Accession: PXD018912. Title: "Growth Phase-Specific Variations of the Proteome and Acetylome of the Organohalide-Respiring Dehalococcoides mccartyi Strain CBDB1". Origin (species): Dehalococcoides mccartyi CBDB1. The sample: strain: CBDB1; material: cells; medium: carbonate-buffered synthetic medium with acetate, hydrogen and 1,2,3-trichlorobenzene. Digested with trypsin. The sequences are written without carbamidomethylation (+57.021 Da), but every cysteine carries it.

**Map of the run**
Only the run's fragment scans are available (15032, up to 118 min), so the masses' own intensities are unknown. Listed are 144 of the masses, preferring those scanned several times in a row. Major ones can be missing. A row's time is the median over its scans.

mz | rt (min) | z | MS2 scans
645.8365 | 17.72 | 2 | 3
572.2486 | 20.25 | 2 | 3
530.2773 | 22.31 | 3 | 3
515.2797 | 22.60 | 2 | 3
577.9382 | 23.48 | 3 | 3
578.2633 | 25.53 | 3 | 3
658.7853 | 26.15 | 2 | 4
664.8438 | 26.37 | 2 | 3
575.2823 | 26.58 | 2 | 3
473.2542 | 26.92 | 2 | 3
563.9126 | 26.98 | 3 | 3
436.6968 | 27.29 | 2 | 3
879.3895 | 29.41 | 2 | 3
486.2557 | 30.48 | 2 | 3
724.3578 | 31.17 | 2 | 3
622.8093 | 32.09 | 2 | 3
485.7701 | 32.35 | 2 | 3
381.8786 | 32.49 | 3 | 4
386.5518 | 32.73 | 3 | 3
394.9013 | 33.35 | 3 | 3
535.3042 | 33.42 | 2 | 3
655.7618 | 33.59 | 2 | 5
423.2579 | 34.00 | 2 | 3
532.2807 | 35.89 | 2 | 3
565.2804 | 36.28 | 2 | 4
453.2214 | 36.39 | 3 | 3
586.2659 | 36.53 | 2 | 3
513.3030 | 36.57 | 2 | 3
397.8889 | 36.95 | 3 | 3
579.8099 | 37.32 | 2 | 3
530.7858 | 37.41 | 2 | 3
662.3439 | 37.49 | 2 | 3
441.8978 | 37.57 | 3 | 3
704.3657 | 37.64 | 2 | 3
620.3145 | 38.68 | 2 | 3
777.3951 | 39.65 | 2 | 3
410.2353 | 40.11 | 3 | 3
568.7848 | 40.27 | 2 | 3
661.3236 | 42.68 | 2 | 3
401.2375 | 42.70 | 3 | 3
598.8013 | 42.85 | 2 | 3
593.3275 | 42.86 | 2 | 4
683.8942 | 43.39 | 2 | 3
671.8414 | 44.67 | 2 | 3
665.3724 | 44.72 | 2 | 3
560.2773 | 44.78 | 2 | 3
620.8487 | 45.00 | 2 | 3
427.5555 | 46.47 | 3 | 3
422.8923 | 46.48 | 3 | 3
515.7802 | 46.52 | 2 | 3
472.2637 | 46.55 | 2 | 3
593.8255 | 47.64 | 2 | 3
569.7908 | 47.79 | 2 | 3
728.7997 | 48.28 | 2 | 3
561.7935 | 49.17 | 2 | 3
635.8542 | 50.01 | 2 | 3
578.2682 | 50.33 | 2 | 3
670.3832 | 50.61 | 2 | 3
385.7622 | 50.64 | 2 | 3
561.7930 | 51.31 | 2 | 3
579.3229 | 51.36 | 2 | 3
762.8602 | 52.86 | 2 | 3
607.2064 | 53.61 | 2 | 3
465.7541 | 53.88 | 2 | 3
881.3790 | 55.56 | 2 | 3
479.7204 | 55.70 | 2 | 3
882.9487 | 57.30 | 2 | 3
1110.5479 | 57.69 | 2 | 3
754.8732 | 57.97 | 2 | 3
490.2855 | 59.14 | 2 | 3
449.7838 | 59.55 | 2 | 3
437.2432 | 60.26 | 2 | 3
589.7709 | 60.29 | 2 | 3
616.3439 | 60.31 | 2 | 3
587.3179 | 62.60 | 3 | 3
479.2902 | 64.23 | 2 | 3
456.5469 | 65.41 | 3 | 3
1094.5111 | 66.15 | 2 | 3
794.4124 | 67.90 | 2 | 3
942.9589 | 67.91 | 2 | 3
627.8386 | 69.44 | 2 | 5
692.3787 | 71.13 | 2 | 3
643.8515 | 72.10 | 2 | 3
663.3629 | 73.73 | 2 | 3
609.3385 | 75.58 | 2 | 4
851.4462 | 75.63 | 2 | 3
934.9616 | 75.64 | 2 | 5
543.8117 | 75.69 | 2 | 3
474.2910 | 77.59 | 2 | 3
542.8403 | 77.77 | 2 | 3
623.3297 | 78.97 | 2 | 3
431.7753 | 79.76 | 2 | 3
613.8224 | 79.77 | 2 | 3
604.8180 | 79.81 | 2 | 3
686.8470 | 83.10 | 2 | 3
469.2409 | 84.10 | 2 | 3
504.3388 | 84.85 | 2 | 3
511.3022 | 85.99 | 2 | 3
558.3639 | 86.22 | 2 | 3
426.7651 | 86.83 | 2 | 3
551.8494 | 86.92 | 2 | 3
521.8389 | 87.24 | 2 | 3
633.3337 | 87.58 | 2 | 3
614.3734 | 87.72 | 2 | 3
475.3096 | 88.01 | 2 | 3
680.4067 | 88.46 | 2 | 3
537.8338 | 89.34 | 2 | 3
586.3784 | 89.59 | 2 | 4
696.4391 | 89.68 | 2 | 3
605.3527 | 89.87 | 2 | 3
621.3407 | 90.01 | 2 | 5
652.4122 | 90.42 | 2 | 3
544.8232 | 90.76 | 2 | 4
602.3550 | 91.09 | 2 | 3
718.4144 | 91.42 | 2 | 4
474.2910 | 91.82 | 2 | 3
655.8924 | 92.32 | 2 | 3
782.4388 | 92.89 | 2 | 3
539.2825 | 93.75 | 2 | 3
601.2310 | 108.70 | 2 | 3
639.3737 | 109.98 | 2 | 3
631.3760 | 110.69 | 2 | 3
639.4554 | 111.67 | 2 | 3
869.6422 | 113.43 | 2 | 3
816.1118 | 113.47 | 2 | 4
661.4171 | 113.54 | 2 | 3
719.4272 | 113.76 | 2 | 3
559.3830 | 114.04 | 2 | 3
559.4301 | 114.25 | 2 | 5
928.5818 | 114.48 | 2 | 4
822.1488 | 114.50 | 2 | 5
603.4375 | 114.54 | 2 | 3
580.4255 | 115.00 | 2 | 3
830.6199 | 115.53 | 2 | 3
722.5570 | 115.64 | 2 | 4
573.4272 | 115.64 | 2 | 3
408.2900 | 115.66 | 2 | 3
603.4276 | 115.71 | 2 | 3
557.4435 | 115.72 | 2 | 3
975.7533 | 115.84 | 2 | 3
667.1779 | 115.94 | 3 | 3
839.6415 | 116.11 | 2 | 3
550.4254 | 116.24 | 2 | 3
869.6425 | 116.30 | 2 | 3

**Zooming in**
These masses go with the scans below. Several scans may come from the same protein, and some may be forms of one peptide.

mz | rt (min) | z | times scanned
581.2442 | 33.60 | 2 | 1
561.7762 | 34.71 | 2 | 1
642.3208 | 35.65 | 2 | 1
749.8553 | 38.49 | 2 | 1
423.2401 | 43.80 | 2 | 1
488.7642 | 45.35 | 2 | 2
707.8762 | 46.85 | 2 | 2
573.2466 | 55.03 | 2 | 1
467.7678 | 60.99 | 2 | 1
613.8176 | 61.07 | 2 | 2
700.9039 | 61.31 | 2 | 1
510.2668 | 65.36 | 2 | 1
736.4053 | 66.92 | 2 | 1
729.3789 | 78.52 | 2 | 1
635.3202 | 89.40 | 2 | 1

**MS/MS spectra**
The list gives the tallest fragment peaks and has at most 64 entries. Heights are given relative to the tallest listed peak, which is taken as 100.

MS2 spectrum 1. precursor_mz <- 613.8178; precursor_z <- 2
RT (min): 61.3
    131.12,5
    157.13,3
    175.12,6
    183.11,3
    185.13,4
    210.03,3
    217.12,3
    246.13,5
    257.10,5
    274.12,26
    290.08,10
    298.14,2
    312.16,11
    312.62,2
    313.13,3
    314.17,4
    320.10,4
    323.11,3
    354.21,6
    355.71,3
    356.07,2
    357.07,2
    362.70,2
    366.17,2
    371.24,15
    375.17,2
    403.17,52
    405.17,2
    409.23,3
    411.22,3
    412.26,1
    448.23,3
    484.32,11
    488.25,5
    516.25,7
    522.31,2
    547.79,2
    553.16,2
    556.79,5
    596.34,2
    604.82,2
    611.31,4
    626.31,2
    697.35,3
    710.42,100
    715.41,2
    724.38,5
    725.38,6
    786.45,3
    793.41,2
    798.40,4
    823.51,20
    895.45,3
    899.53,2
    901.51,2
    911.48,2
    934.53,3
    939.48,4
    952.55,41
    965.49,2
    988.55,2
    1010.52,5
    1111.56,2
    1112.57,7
Putative peptide: LAEPAELSQATP
Match confidence: probable, 90%
Runners-up: none
Annotated peaks:
157.13,a2
185.13,b2
217.12,y2
314.17,b3
411.22,b4
604.82,p-H2O++
611.31,b6
724.38,b7
793.41,b8-H2O
798.40,y8-H2O
895.45,y9-H2O
911.48,a9
939.48,b9
1010.52,b10
1111.56,b11
Apparently also in the isolation window: ICELPEPVLR, 2+, precursor 613.34. Ions: y1 175.12, b2 274.12, b3 403.17, y4 484.32, b4 516.25, y6 710.42, y7 823.51, y8 952.55, y9 1112.57

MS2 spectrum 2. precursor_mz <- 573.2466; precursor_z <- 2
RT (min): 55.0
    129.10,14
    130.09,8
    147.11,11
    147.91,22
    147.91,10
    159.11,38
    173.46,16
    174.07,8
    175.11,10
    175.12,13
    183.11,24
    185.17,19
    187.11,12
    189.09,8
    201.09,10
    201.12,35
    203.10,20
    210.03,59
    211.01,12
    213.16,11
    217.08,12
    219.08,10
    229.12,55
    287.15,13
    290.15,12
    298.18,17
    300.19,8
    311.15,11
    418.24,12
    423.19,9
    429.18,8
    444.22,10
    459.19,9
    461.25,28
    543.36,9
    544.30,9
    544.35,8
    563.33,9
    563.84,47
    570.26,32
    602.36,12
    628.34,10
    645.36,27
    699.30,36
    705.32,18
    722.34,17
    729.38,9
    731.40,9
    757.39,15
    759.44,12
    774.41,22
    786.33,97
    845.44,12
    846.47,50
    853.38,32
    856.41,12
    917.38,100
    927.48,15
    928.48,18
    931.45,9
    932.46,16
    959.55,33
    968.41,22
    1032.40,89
Putative peptide: LDMSEFM(ox)EK
Match confidence: secure, 99%
Runners-up: none
Annotated peaks:
129.10,y1-H2O
130.09,y1-NH3
147.11,y1
201.12,a2
229.12,b2
423.19,y3
429.18,b4-H2O
459.19,y7++
570.26,y4
699.30,y5
722.34,y6-CH4SO
786.33,y6
853.38,y7-CH4SO
917.38,y7
968.41,y8-CH4SO
1032.40,y8

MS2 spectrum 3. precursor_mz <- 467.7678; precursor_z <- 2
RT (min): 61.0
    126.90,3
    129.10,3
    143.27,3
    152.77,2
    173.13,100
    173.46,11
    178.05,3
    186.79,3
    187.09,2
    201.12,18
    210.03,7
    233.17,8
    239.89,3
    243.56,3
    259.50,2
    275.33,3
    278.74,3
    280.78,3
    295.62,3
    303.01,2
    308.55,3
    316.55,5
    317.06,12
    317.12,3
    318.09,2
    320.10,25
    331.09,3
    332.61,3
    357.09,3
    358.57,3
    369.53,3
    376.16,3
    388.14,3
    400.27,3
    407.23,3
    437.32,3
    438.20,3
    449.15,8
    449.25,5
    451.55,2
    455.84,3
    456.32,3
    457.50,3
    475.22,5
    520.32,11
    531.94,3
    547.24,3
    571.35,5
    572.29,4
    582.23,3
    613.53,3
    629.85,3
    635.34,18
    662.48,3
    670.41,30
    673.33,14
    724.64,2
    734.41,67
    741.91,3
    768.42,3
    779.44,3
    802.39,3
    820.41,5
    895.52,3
Putative peptide: SIVDLM(ox)LK
Match confidence: favoured, 70%
Runners-up: none
Annotated peaks:
129.10,y1-H2O
173.13,a2
201.12,b2
376.16,int(DLM(ox))
407.23,y3
456.32,y4-CH4SO
475.22,int(VDLM(ox))
520.32,y4
571.35,y5-CH4SO
635.34,y5
670.41,y6-CH4SO
734.41,y6

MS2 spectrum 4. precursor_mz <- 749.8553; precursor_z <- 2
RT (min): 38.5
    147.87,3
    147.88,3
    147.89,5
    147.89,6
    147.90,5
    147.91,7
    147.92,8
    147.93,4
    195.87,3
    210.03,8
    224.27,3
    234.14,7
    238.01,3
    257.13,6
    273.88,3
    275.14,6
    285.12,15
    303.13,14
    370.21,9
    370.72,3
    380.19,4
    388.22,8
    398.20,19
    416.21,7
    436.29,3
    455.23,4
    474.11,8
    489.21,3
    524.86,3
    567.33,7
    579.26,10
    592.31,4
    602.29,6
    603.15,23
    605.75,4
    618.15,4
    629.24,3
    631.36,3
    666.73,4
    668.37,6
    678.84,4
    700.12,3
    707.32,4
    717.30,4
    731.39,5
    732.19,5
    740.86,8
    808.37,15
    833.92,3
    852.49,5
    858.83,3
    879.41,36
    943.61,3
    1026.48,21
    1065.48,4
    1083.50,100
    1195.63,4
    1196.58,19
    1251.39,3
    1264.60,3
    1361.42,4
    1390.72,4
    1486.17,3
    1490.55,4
Putative peptide: GSGTIGFATQTDESK
Match confidence: secure, 99%
Runners-up: none
Annotated peaks:
234.14,y2
275.14,a4
285.12,b4-H2O
303.13,b4
388.22,a5
398.20,b5-H2O
416.21,b5
455.23,b6-H2O
579.26,y5
602.29,b7-H2O
707.32,y6
740.86,p-H2O++
808.37,y7
879.41,y8
1026.48,y9
1065.48,y10-H2O
1083.50,y10
1196.58,y11

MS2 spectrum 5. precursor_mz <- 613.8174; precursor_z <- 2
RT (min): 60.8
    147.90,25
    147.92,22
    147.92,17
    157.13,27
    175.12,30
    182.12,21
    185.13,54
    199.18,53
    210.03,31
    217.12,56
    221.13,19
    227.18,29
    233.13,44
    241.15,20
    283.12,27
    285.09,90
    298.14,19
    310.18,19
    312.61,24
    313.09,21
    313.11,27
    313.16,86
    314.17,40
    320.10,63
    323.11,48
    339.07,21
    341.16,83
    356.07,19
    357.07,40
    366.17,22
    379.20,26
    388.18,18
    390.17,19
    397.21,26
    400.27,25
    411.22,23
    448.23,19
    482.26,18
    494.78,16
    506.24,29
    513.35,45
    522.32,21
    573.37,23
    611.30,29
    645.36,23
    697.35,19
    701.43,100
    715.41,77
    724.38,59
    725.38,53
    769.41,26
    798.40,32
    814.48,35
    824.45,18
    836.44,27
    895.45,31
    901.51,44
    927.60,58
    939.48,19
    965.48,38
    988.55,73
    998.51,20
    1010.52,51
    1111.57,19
The same precursor as scan 1. Recurring here: that scan's b3, b4, b6, b7, b9, b10, b11 and y2.
Putative peptide: LAEPAELSQATP
Match confidence: secure, 99%
Runners-up: none
Annotated peaks:
157.13,a2
185.13,b2
217.12,y2
298.14,int(AEP)
314.17,b3
388.18,int(SQAT)
411.22,b4
482.26,b5
611.30,b6
724.38,b7
798.40,y8-H2O
895.45,y9-H2O
939.48,b9
1010.52,b10
1111.57,b11

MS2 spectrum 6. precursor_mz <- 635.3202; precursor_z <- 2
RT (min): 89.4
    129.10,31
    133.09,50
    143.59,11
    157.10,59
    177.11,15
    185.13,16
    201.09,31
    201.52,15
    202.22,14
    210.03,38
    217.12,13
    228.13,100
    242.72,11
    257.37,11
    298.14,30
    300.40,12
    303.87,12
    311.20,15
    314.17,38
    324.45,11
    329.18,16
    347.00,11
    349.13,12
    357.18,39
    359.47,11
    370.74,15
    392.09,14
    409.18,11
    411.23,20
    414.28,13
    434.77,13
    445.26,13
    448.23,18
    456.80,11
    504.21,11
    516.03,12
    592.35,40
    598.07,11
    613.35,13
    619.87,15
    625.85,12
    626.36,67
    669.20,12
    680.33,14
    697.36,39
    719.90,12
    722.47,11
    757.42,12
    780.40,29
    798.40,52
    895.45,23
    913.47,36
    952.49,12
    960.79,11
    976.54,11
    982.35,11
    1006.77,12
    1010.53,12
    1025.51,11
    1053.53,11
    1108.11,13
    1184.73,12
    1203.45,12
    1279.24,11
Putative peptide: (carb)-LAEPAELSQATP
Match confidence: uncertain, 40%
Runners-up: none
Annotated peaks:
129.10,a1
157.10,b1
217.12,y2
228.13,b2
298.14,int(AEP)
314.17,int(AEL)
329.18,a3
357.18,b3
411.23,int(PAEL)
798.40,y8-H2O
895.45,y9-H2O
913.47,y9
1053.53,b10

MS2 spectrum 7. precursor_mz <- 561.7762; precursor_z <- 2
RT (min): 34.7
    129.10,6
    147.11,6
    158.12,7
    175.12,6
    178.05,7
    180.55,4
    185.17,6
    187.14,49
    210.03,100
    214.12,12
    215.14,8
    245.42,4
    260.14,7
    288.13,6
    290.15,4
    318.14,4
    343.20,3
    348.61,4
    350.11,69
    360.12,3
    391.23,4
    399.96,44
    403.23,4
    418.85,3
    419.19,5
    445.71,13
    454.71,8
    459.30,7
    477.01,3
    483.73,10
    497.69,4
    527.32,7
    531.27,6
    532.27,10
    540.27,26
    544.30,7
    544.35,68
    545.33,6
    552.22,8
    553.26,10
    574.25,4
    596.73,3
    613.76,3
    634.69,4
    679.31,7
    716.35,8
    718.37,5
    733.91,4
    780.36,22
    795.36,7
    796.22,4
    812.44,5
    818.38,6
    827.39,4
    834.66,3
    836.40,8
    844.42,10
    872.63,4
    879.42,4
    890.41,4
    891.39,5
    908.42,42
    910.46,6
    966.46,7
Putative peptide: TIQTM(ox)IEDR
Match confidence: uncertain, 50%
Runners-up: TIQTM(ox)LEDR (uncertain, 50%)
Annotated peaks, taking the likeliest candidate:
175.12,y1
187.14,a2
215.14,b2
290.15,y2
343.20,b3
419.19,y3
445.71,y7-H2O++
454.71,y7++
532.27,y4
553.26,p-NH3++
574.25,b5-NH3
679.31,y5
716.35,y6-CH4SO
780.36,y6
844.42,y7-CH4SO
890.41,y7-H2O
891.39,y7-NH3
908.42,y7

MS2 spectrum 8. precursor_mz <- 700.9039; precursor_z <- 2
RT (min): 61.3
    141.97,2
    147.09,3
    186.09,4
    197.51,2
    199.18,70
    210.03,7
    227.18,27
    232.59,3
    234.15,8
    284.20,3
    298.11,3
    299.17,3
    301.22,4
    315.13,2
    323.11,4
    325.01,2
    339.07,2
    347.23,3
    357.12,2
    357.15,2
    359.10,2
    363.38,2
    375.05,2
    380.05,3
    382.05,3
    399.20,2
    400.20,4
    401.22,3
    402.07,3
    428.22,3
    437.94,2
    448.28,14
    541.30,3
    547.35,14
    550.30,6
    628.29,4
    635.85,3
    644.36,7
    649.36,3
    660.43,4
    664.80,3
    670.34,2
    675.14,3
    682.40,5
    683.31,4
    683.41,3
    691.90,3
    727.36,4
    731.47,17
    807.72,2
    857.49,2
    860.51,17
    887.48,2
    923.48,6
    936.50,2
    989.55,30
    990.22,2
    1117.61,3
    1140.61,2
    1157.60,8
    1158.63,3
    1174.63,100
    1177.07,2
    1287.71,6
Putative peptide: IIGQEEAIVTISK
Match confidence: secure, 99%
Runners-up: none
Annotated peaks:
186.09,int(GQ)
199.18,a2
227.18,b2
234.15,y2
284.20,b3
299.17,int(IGQ)
315.13,int(GQE)
347.23,y3
428.22,int(IGQE)
448.28,y4
541.30,b5
547.35,y5
550.30,y10-H2O++
635.85,y12-NH3++
644.36,y12++
660.43,y6
670.34,b6
691.90,p-H2O++
731.47,y7
860.51,y8
936.50,b9-NH3
989.55,y9
1117.61,y10
1157.60,y11-NH3
1174.63,y11
1287.71,y12

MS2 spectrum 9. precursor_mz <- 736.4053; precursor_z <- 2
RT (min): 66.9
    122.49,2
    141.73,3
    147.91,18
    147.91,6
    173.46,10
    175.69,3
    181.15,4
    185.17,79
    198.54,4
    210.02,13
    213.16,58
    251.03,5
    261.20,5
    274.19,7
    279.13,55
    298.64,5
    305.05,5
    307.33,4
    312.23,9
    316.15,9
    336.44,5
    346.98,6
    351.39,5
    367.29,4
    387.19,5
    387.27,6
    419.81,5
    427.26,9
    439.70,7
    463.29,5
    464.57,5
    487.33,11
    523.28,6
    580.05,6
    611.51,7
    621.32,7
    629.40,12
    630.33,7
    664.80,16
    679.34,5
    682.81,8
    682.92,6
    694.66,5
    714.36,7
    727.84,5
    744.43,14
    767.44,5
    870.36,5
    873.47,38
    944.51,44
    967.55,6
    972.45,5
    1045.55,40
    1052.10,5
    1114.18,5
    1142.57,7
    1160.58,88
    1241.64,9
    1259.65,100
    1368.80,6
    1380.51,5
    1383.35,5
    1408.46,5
Putative peptide: VIVDTAEDEIIVR
Match confidence: secure, 99%
Runners-up: none
Annotated peaks:
185.17,a2
213.16,b2
274.19,y2
312.23,b3
316.15,int(VDT)
387.19,int(VDTA)
387.27,y3
427.26,b4
523.28,y9++
621.32,y11-H2O++
629.40,y5
630.33,y11++
744.43,y6
873.47,y7
944.51,y8
972.45,b9
1045.55,y9
1142.57,y10-H2O
1160.58,y10
1241.64,y11-H2O
1259.65,y11

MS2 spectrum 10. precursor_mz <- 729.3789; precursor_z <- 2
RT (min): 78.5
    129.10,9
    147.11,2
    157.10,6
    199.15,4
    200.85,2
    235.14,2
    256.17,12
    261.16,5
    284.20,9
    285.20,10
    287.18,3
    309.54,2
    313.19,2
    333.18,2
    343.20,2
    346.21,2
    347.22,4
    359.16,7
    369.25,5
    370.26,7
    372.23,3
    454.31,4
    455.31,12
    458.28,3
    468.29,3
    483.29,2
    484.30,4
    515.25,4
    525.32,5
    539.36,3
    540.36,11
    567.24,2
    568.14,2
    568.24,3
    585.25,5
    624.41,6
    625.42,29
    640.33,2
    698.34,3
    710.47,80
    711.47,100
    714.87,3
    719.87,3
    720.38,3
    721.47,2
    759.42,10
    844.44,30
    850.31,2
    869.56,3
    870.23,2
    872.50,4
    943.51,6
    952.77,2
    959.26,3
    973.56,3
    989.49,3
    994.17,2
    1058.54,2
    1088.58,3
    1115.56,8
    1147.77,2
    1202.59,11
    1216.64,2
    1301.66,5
Putative peptide: (carb)-IVSGDVPETLEQK
Match confidence: probable, 90%
Runners-up: none
Annotated peaks:
129.10,a1
147.11,y1
157.10,b1
256.17,b2
343.20,b3
359.16,int(VSGD)
515.25,b5
720.38,p-H2O++
844.44,y7
943.51,y8
1058.54,y9
1115.56,y10
1202.59,y11
1301.66,y12

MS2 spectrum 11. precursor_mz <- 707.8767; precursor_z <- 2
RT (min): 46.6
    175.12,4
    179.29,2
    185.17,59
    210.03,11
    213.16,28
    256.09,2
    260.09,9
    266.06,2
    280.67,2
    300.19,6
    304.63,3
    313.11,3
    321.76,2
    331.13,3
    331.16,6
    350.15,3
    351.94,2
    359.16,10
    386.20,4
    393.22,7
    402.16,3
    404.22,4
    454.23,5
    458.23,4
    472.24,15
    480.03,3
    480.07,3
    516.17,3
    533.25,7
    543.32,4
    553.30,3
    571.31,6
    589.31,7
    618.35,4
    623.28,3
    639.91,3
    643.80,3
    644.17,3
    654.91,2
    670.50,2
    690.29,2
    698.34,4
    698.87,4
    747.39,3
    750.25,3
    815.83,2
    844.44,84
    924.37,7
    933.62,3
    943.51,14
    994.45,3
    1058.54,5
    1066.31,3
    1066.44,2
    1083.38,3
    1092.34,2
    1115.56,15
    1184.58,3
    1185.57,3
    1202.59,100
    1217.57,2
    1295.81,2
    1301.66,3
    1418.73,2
Against scan 10, this peptide measures about 43.00 Da lighter. Recurring here: scan 10's y7, y8, y9, y10, y11 and y12. Shifted by that mass: scan 10's b2 to 213.16, b3 to 300.19, b5 to 472.24.
Putative peptide: IVSGDVPETLEQK
Match confidence: secure, 99%
Runners-up: none
Annotated peaks:
185.17,a2
213.16,b2
260.09,int(SGD)
300.19,b3
359.16,int(VSGD)
386.20,y3-H2O
404.22,y3
454.23,b5-H2O
472.24,b5
543.32,a6
553.30,b6-H2O
571.31,b6
618.35,y5
698.34,int(PETLEQ)
698.87,p-H2O++
747.39,y6
844.44,y7
943.51,y8
1058.54,y9
1115.56,y10
1184.58,y11-H2O
1185.57,y11-NH3
1202.59,y11
1301.66,y12

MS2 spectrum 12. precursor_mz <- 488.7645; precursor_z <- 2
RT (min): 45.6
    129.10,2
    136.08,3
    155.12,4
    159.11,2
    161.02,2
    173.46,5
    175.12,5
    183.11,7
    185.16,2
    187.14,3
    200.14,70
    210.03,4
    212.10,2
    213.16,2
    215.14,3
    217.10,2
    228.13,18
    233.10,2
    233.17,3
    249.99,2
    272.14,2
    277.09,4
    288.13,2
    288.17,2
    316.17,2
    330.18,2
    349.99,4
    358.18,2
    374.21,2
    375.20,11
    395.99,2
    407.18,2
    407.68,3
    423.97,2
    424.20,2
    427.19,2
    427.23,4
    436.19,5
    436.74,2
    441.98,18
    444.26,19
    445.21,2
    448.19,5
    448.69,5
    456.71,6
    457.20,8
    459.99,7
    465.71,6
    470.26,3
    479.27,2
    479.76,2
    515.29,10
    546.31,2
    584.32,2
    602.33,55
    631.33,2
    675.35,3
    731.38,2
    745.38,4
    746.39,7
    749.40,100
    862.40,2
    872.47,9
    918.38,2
Putative peptide: NLFSAPATR
Match confidence: secure, 99%
Runners-up: none
Annotated peaks:
175.12,y1
200.14,a2
228.13,b2
358.18,b3-NH3
375.20,b3
427.23,y4-NH3
444.26,y4
445.21,b4-NH3
479.76,p-H2O++
515.29,y5
584.32,y6-H2O
602.33,y6
731.38,y7-H2O
749.40,y7

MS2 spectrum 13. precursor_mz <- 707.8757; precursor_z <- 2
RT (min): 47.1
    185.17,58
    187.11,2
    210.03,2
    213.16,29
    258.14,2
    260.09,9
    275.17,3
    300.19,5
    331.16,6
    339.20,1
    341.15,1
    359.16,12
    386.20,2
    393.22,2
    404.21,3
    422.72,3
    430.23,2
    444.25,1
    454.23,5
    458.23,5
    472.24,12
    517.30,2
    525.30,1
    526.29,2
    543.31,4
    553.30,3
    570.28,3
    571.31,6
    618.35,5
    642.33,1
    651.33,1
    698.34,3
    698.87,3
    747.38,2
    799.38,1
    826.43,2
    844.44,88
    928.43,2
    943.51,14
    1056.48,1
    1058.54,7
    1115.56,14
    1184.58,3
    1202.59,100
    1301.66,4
Same precursor as scan 11. Shared peaks include scan 11's y5, y6, y7, y8, y9, y10, y11 and y12.
Putative peptide: IVSGDVPETLEQK
Match confidence: secure, 99%
Runners-up: none
Annotated peaks:
185.17,a2
187.11,int(VS)
213.16,b2
258.14,y2-NH3
260.09,int(SGD)
275.17,y2
300.19,b3
339.20,b4-H2O
359.16,int(VSGD)
386.20,y3-H2O
404.21,y3
422.72,y7++
444.25,a5
454.23,b5-H2O
472.24,b5
517.30,y4
543.31,a6
553.30,b6-H2O
570.28,int(PETLE)
571.31,b6
618.35,y5
642.33,y12-H2O++
651.33,y12++
698.34,int(PETLEQ)
698.87,p-H2O++
747.38,y6
826.43,y7-H2O
844.44,y7
943.51,y8
1058.54,y9
1115.56,y10
1184.58,y11-H2O
1202.59,y11
1301.66,y12

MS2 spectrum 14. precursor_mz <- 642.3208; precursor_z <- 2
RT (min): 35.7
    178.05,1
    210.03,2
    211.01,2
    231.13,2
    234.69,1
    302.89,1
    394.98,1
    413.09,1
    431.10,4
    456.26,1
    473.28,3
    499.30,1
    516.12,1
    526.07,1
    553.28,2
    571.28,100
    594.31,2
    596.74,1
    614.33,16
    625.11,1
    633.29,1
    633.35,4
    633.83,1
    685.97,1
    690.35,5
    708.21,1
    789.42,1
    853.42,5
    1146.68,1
Putative peptide: no confident match

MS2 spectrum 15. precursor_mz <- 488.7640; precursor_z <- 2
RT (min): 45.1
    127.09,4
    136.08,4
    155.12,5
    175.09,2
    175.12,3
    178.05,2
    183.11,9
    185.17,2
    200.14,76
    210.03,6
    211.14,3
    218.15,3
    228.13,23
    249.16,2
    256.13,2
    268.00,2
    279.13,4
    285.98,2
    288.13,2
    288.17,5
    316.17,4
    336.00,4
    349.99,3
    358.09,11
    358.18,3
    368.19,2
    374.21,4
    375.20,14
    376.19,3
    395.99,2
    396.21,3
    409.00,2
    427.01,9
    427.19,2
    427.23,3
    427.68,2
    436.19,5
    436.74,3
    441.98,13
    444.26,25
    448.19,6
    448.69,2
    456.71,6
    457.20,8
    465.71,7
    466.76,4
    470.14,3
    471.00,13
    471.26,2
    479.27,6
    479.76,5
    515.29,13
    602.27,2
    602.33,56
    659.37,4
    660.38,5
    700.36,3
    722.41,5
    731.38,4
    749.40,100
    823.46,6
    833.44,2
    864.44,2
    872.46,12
Same precursor as scan 12. Shared peaks include scan 12's b2, b3, y1, y4, y5, y6 and y7.
Putative peptide: NLFSAPATR
Match confidence: secure, 99%
Runners-up: none
Annotated peaks:
175.12,y1
200.14,a2
228.13,b2
256.13,int(SAP)
358.18,b3-NH3
375.20,b3
427.23,y4-NH3
444.26,y4
479.76,p-H2O++
515.29,y5
602.33,y6
731.38,y7-H2O
749.40,y7

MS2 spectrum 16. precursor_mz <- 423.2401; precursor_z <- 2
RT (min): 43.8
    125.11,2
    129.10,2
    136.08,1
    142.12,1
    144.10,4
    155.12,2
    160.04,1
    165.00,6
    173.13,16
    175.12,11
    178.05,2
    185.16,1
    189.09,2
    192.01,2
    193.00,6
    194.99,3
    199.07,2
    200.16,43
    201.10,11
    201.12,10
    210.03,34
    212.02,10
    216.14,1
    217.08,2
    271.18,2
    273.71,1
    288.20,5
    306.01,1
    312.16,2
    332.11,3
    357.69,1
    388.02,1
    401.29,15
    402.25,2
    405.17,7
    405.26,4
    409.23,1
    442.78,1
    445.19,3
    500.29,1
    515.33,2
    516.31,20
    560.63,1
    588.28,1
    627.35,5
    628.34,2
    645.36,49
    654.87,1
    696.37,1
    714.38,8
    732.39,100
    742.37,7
Putative peptide: LSEDLLR
Match confidence: secure, 99%
Runners-up: none
Annotated peaks:
173.13,a2
175.12,y1
189.09,int(SE-CO)
199.07,int(SE-H2O)
201.12,b2
217.08,int(SE)
271.18,y2-NH3
288.20,y2
312.16,b3-H2O
332.11,int(SED)
357.69,y6-H2O++
401.29,y3
445.19,b4
516.31,y4
627.35,y5-H2O
645.36,y5
714.38,y6-H2O
732.39,y6

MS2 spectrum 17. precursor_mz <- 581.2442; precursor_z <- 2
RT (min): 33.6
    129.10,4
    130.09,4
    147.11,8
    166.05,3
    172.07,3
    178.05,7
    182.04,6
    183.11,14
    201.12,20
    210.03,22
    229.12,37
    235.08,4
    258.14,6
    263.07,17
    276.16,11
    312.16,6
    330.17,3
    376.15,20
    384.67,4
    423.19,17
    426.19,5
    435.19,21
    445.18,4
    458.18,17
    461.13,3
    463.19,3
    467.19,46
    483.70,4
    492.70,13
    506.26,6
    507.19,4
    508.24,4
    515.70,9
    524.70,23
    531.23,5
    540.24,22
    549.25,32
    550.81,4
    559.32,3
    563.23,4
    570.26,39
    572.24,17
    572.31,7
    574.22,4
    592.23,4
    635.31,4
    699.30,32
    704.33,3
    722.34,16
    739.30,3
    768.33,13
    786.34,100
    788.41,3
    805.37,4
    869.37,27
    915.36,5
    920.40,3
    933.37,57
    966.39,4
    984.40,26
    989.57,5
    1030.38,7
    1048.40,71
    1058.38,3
Compared with scan 2, the neutral mass is about 16.00 Da heavier. Shared peaks include that scan's b2, y1, y3, y4, y5 and y6. Moved by the same mass, divided by the ion's charge: scan 2's y7 to 933.37, y7++ to 467.19, y8 to 1048.40.
Putative peptide: LDM(ox)SEFM(ox)EK
Match confidence: secure, 99%
Runners-up: none
Annotated peaks:
129.10,y1-H2O
130.09,y1-NH3
147.11,y1
201.12,a2
229.12,b2
235.08,int(M(ox)S)
258.14,y2-H2O
263.07,int(DM(ox))
276.16,y2
312.16,b3-CH4SO
376.15,b3
384.67,y6-H2O++
423.19,y3
435.19,a4
445.18,b4-H2O
458.18,y7-H2O++
463.19,b4
467.19,y7++
492.70,y8-CH4SO++
506.26,y4-CH4SO
515.70,y8-H2O++
524.70,y8++
549.25,p-CH4SO++
570.26,y4
572.24,p-H2O++
574.22,b5-H2O
592.23,b5
635.31,y5-CH4SO
699.30,y5
722.34,y6-CH4SO
739.30,b6
768.33,y6-H2O
786.34,y6
869.37,y7-CH4SO
915.36,y7-H2O
933.37,y7
984.40,y8-CH4SO
1030.38,y8-H2O
1048.40,y8

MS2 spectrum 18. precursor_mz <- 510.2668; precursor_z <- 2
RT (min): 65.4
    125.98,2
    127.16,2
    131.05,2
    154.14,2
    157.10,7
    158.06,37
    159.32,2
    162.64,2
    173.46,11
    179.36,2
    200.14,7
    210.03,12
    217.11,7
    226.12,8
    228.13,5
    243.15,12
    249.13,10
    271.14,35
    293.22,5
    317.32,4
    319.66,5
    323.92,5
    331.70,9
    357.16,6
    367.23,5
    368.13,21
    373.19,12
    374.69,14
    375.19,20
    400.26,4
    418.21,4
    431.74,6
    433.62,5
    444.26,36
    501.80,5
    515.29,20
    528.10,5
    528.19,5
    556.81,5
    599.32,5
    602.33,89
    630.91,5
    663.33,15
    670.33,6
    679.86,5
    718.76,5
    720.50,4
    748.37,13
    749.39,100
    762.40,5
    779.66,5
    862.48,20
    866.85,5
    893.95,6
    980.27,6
Relative to scan 12, the neutral mass is about 43.00 Da heavier. Recurring here: that scan's y4, y5, y6 and y7. Moved by the same mass: scan 12's b2 to 271.14, b3 to 418.21.
Putative peptide: (carb)-NLFSAPATR
Match confidence: probable, 90%
Runners-up: none
Annotated peaks:
158.06,b1
243.15,a2
271.14,b2
418.21,b3
444.26,y4
515.29,y5
602.33,y6
749.39,y7
862.48,y8

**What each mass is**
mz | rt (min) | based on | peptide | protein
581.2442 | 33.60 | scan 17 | LDM(ox)SEFM(ox)EK | clpC
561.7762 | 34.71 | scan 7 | TIQTM(ox)IEDR (I or L uncertain) | clpC
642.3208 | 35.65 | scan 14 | unknown | -
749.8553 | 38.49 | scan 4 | GSGTIGFATQTDESK | clpC
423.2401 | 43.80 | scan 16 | LSEDLLR | clpC
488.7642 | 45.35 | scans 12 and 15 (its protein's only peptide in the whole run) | NLFSAPATR | cbdbA851 (rests on one peptide)
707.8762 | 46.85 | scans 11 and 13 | IVSGDVPETLEQK | clpC
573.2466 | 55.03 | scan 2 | LDMSEFM(ox)EK | clpC
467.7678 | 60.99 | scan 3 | SIVDLM(ox)LK (uncertain) | clpC, if the peptide is right
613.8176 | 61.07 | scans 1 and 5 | LAEPAELSQATP | clpC
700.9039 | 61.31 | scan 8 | IIGQEEAIVTISK | clpC
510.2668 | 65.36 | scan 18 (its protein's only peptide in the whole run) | (carb)-NLFSAPATR | cbdbA851 (rests on one peptide)
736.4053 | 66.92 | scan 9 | VIVDTAEDEIIVR | clpC
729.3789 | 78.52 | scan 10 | (carb)-IVSGDVPETLEQK | clpC
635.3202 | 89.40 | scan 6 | (carb)-LAEPAELSQATP (only a guess) | clpC, if the peptide is right

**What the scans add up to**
- Scans 1, 2, 4, 5, 7, 8, 9, 10, 11, 13, 16 and 17: 8 peptides of ATP-dependent Clp protease, ATP-binding subunit (clpC, A0A916NU19). These scans cover residues 227-239, 512-524, 574-582, 670-684, 776-791 and 800-824 of its 824 residues. Scans 3 and 6 may belong here too.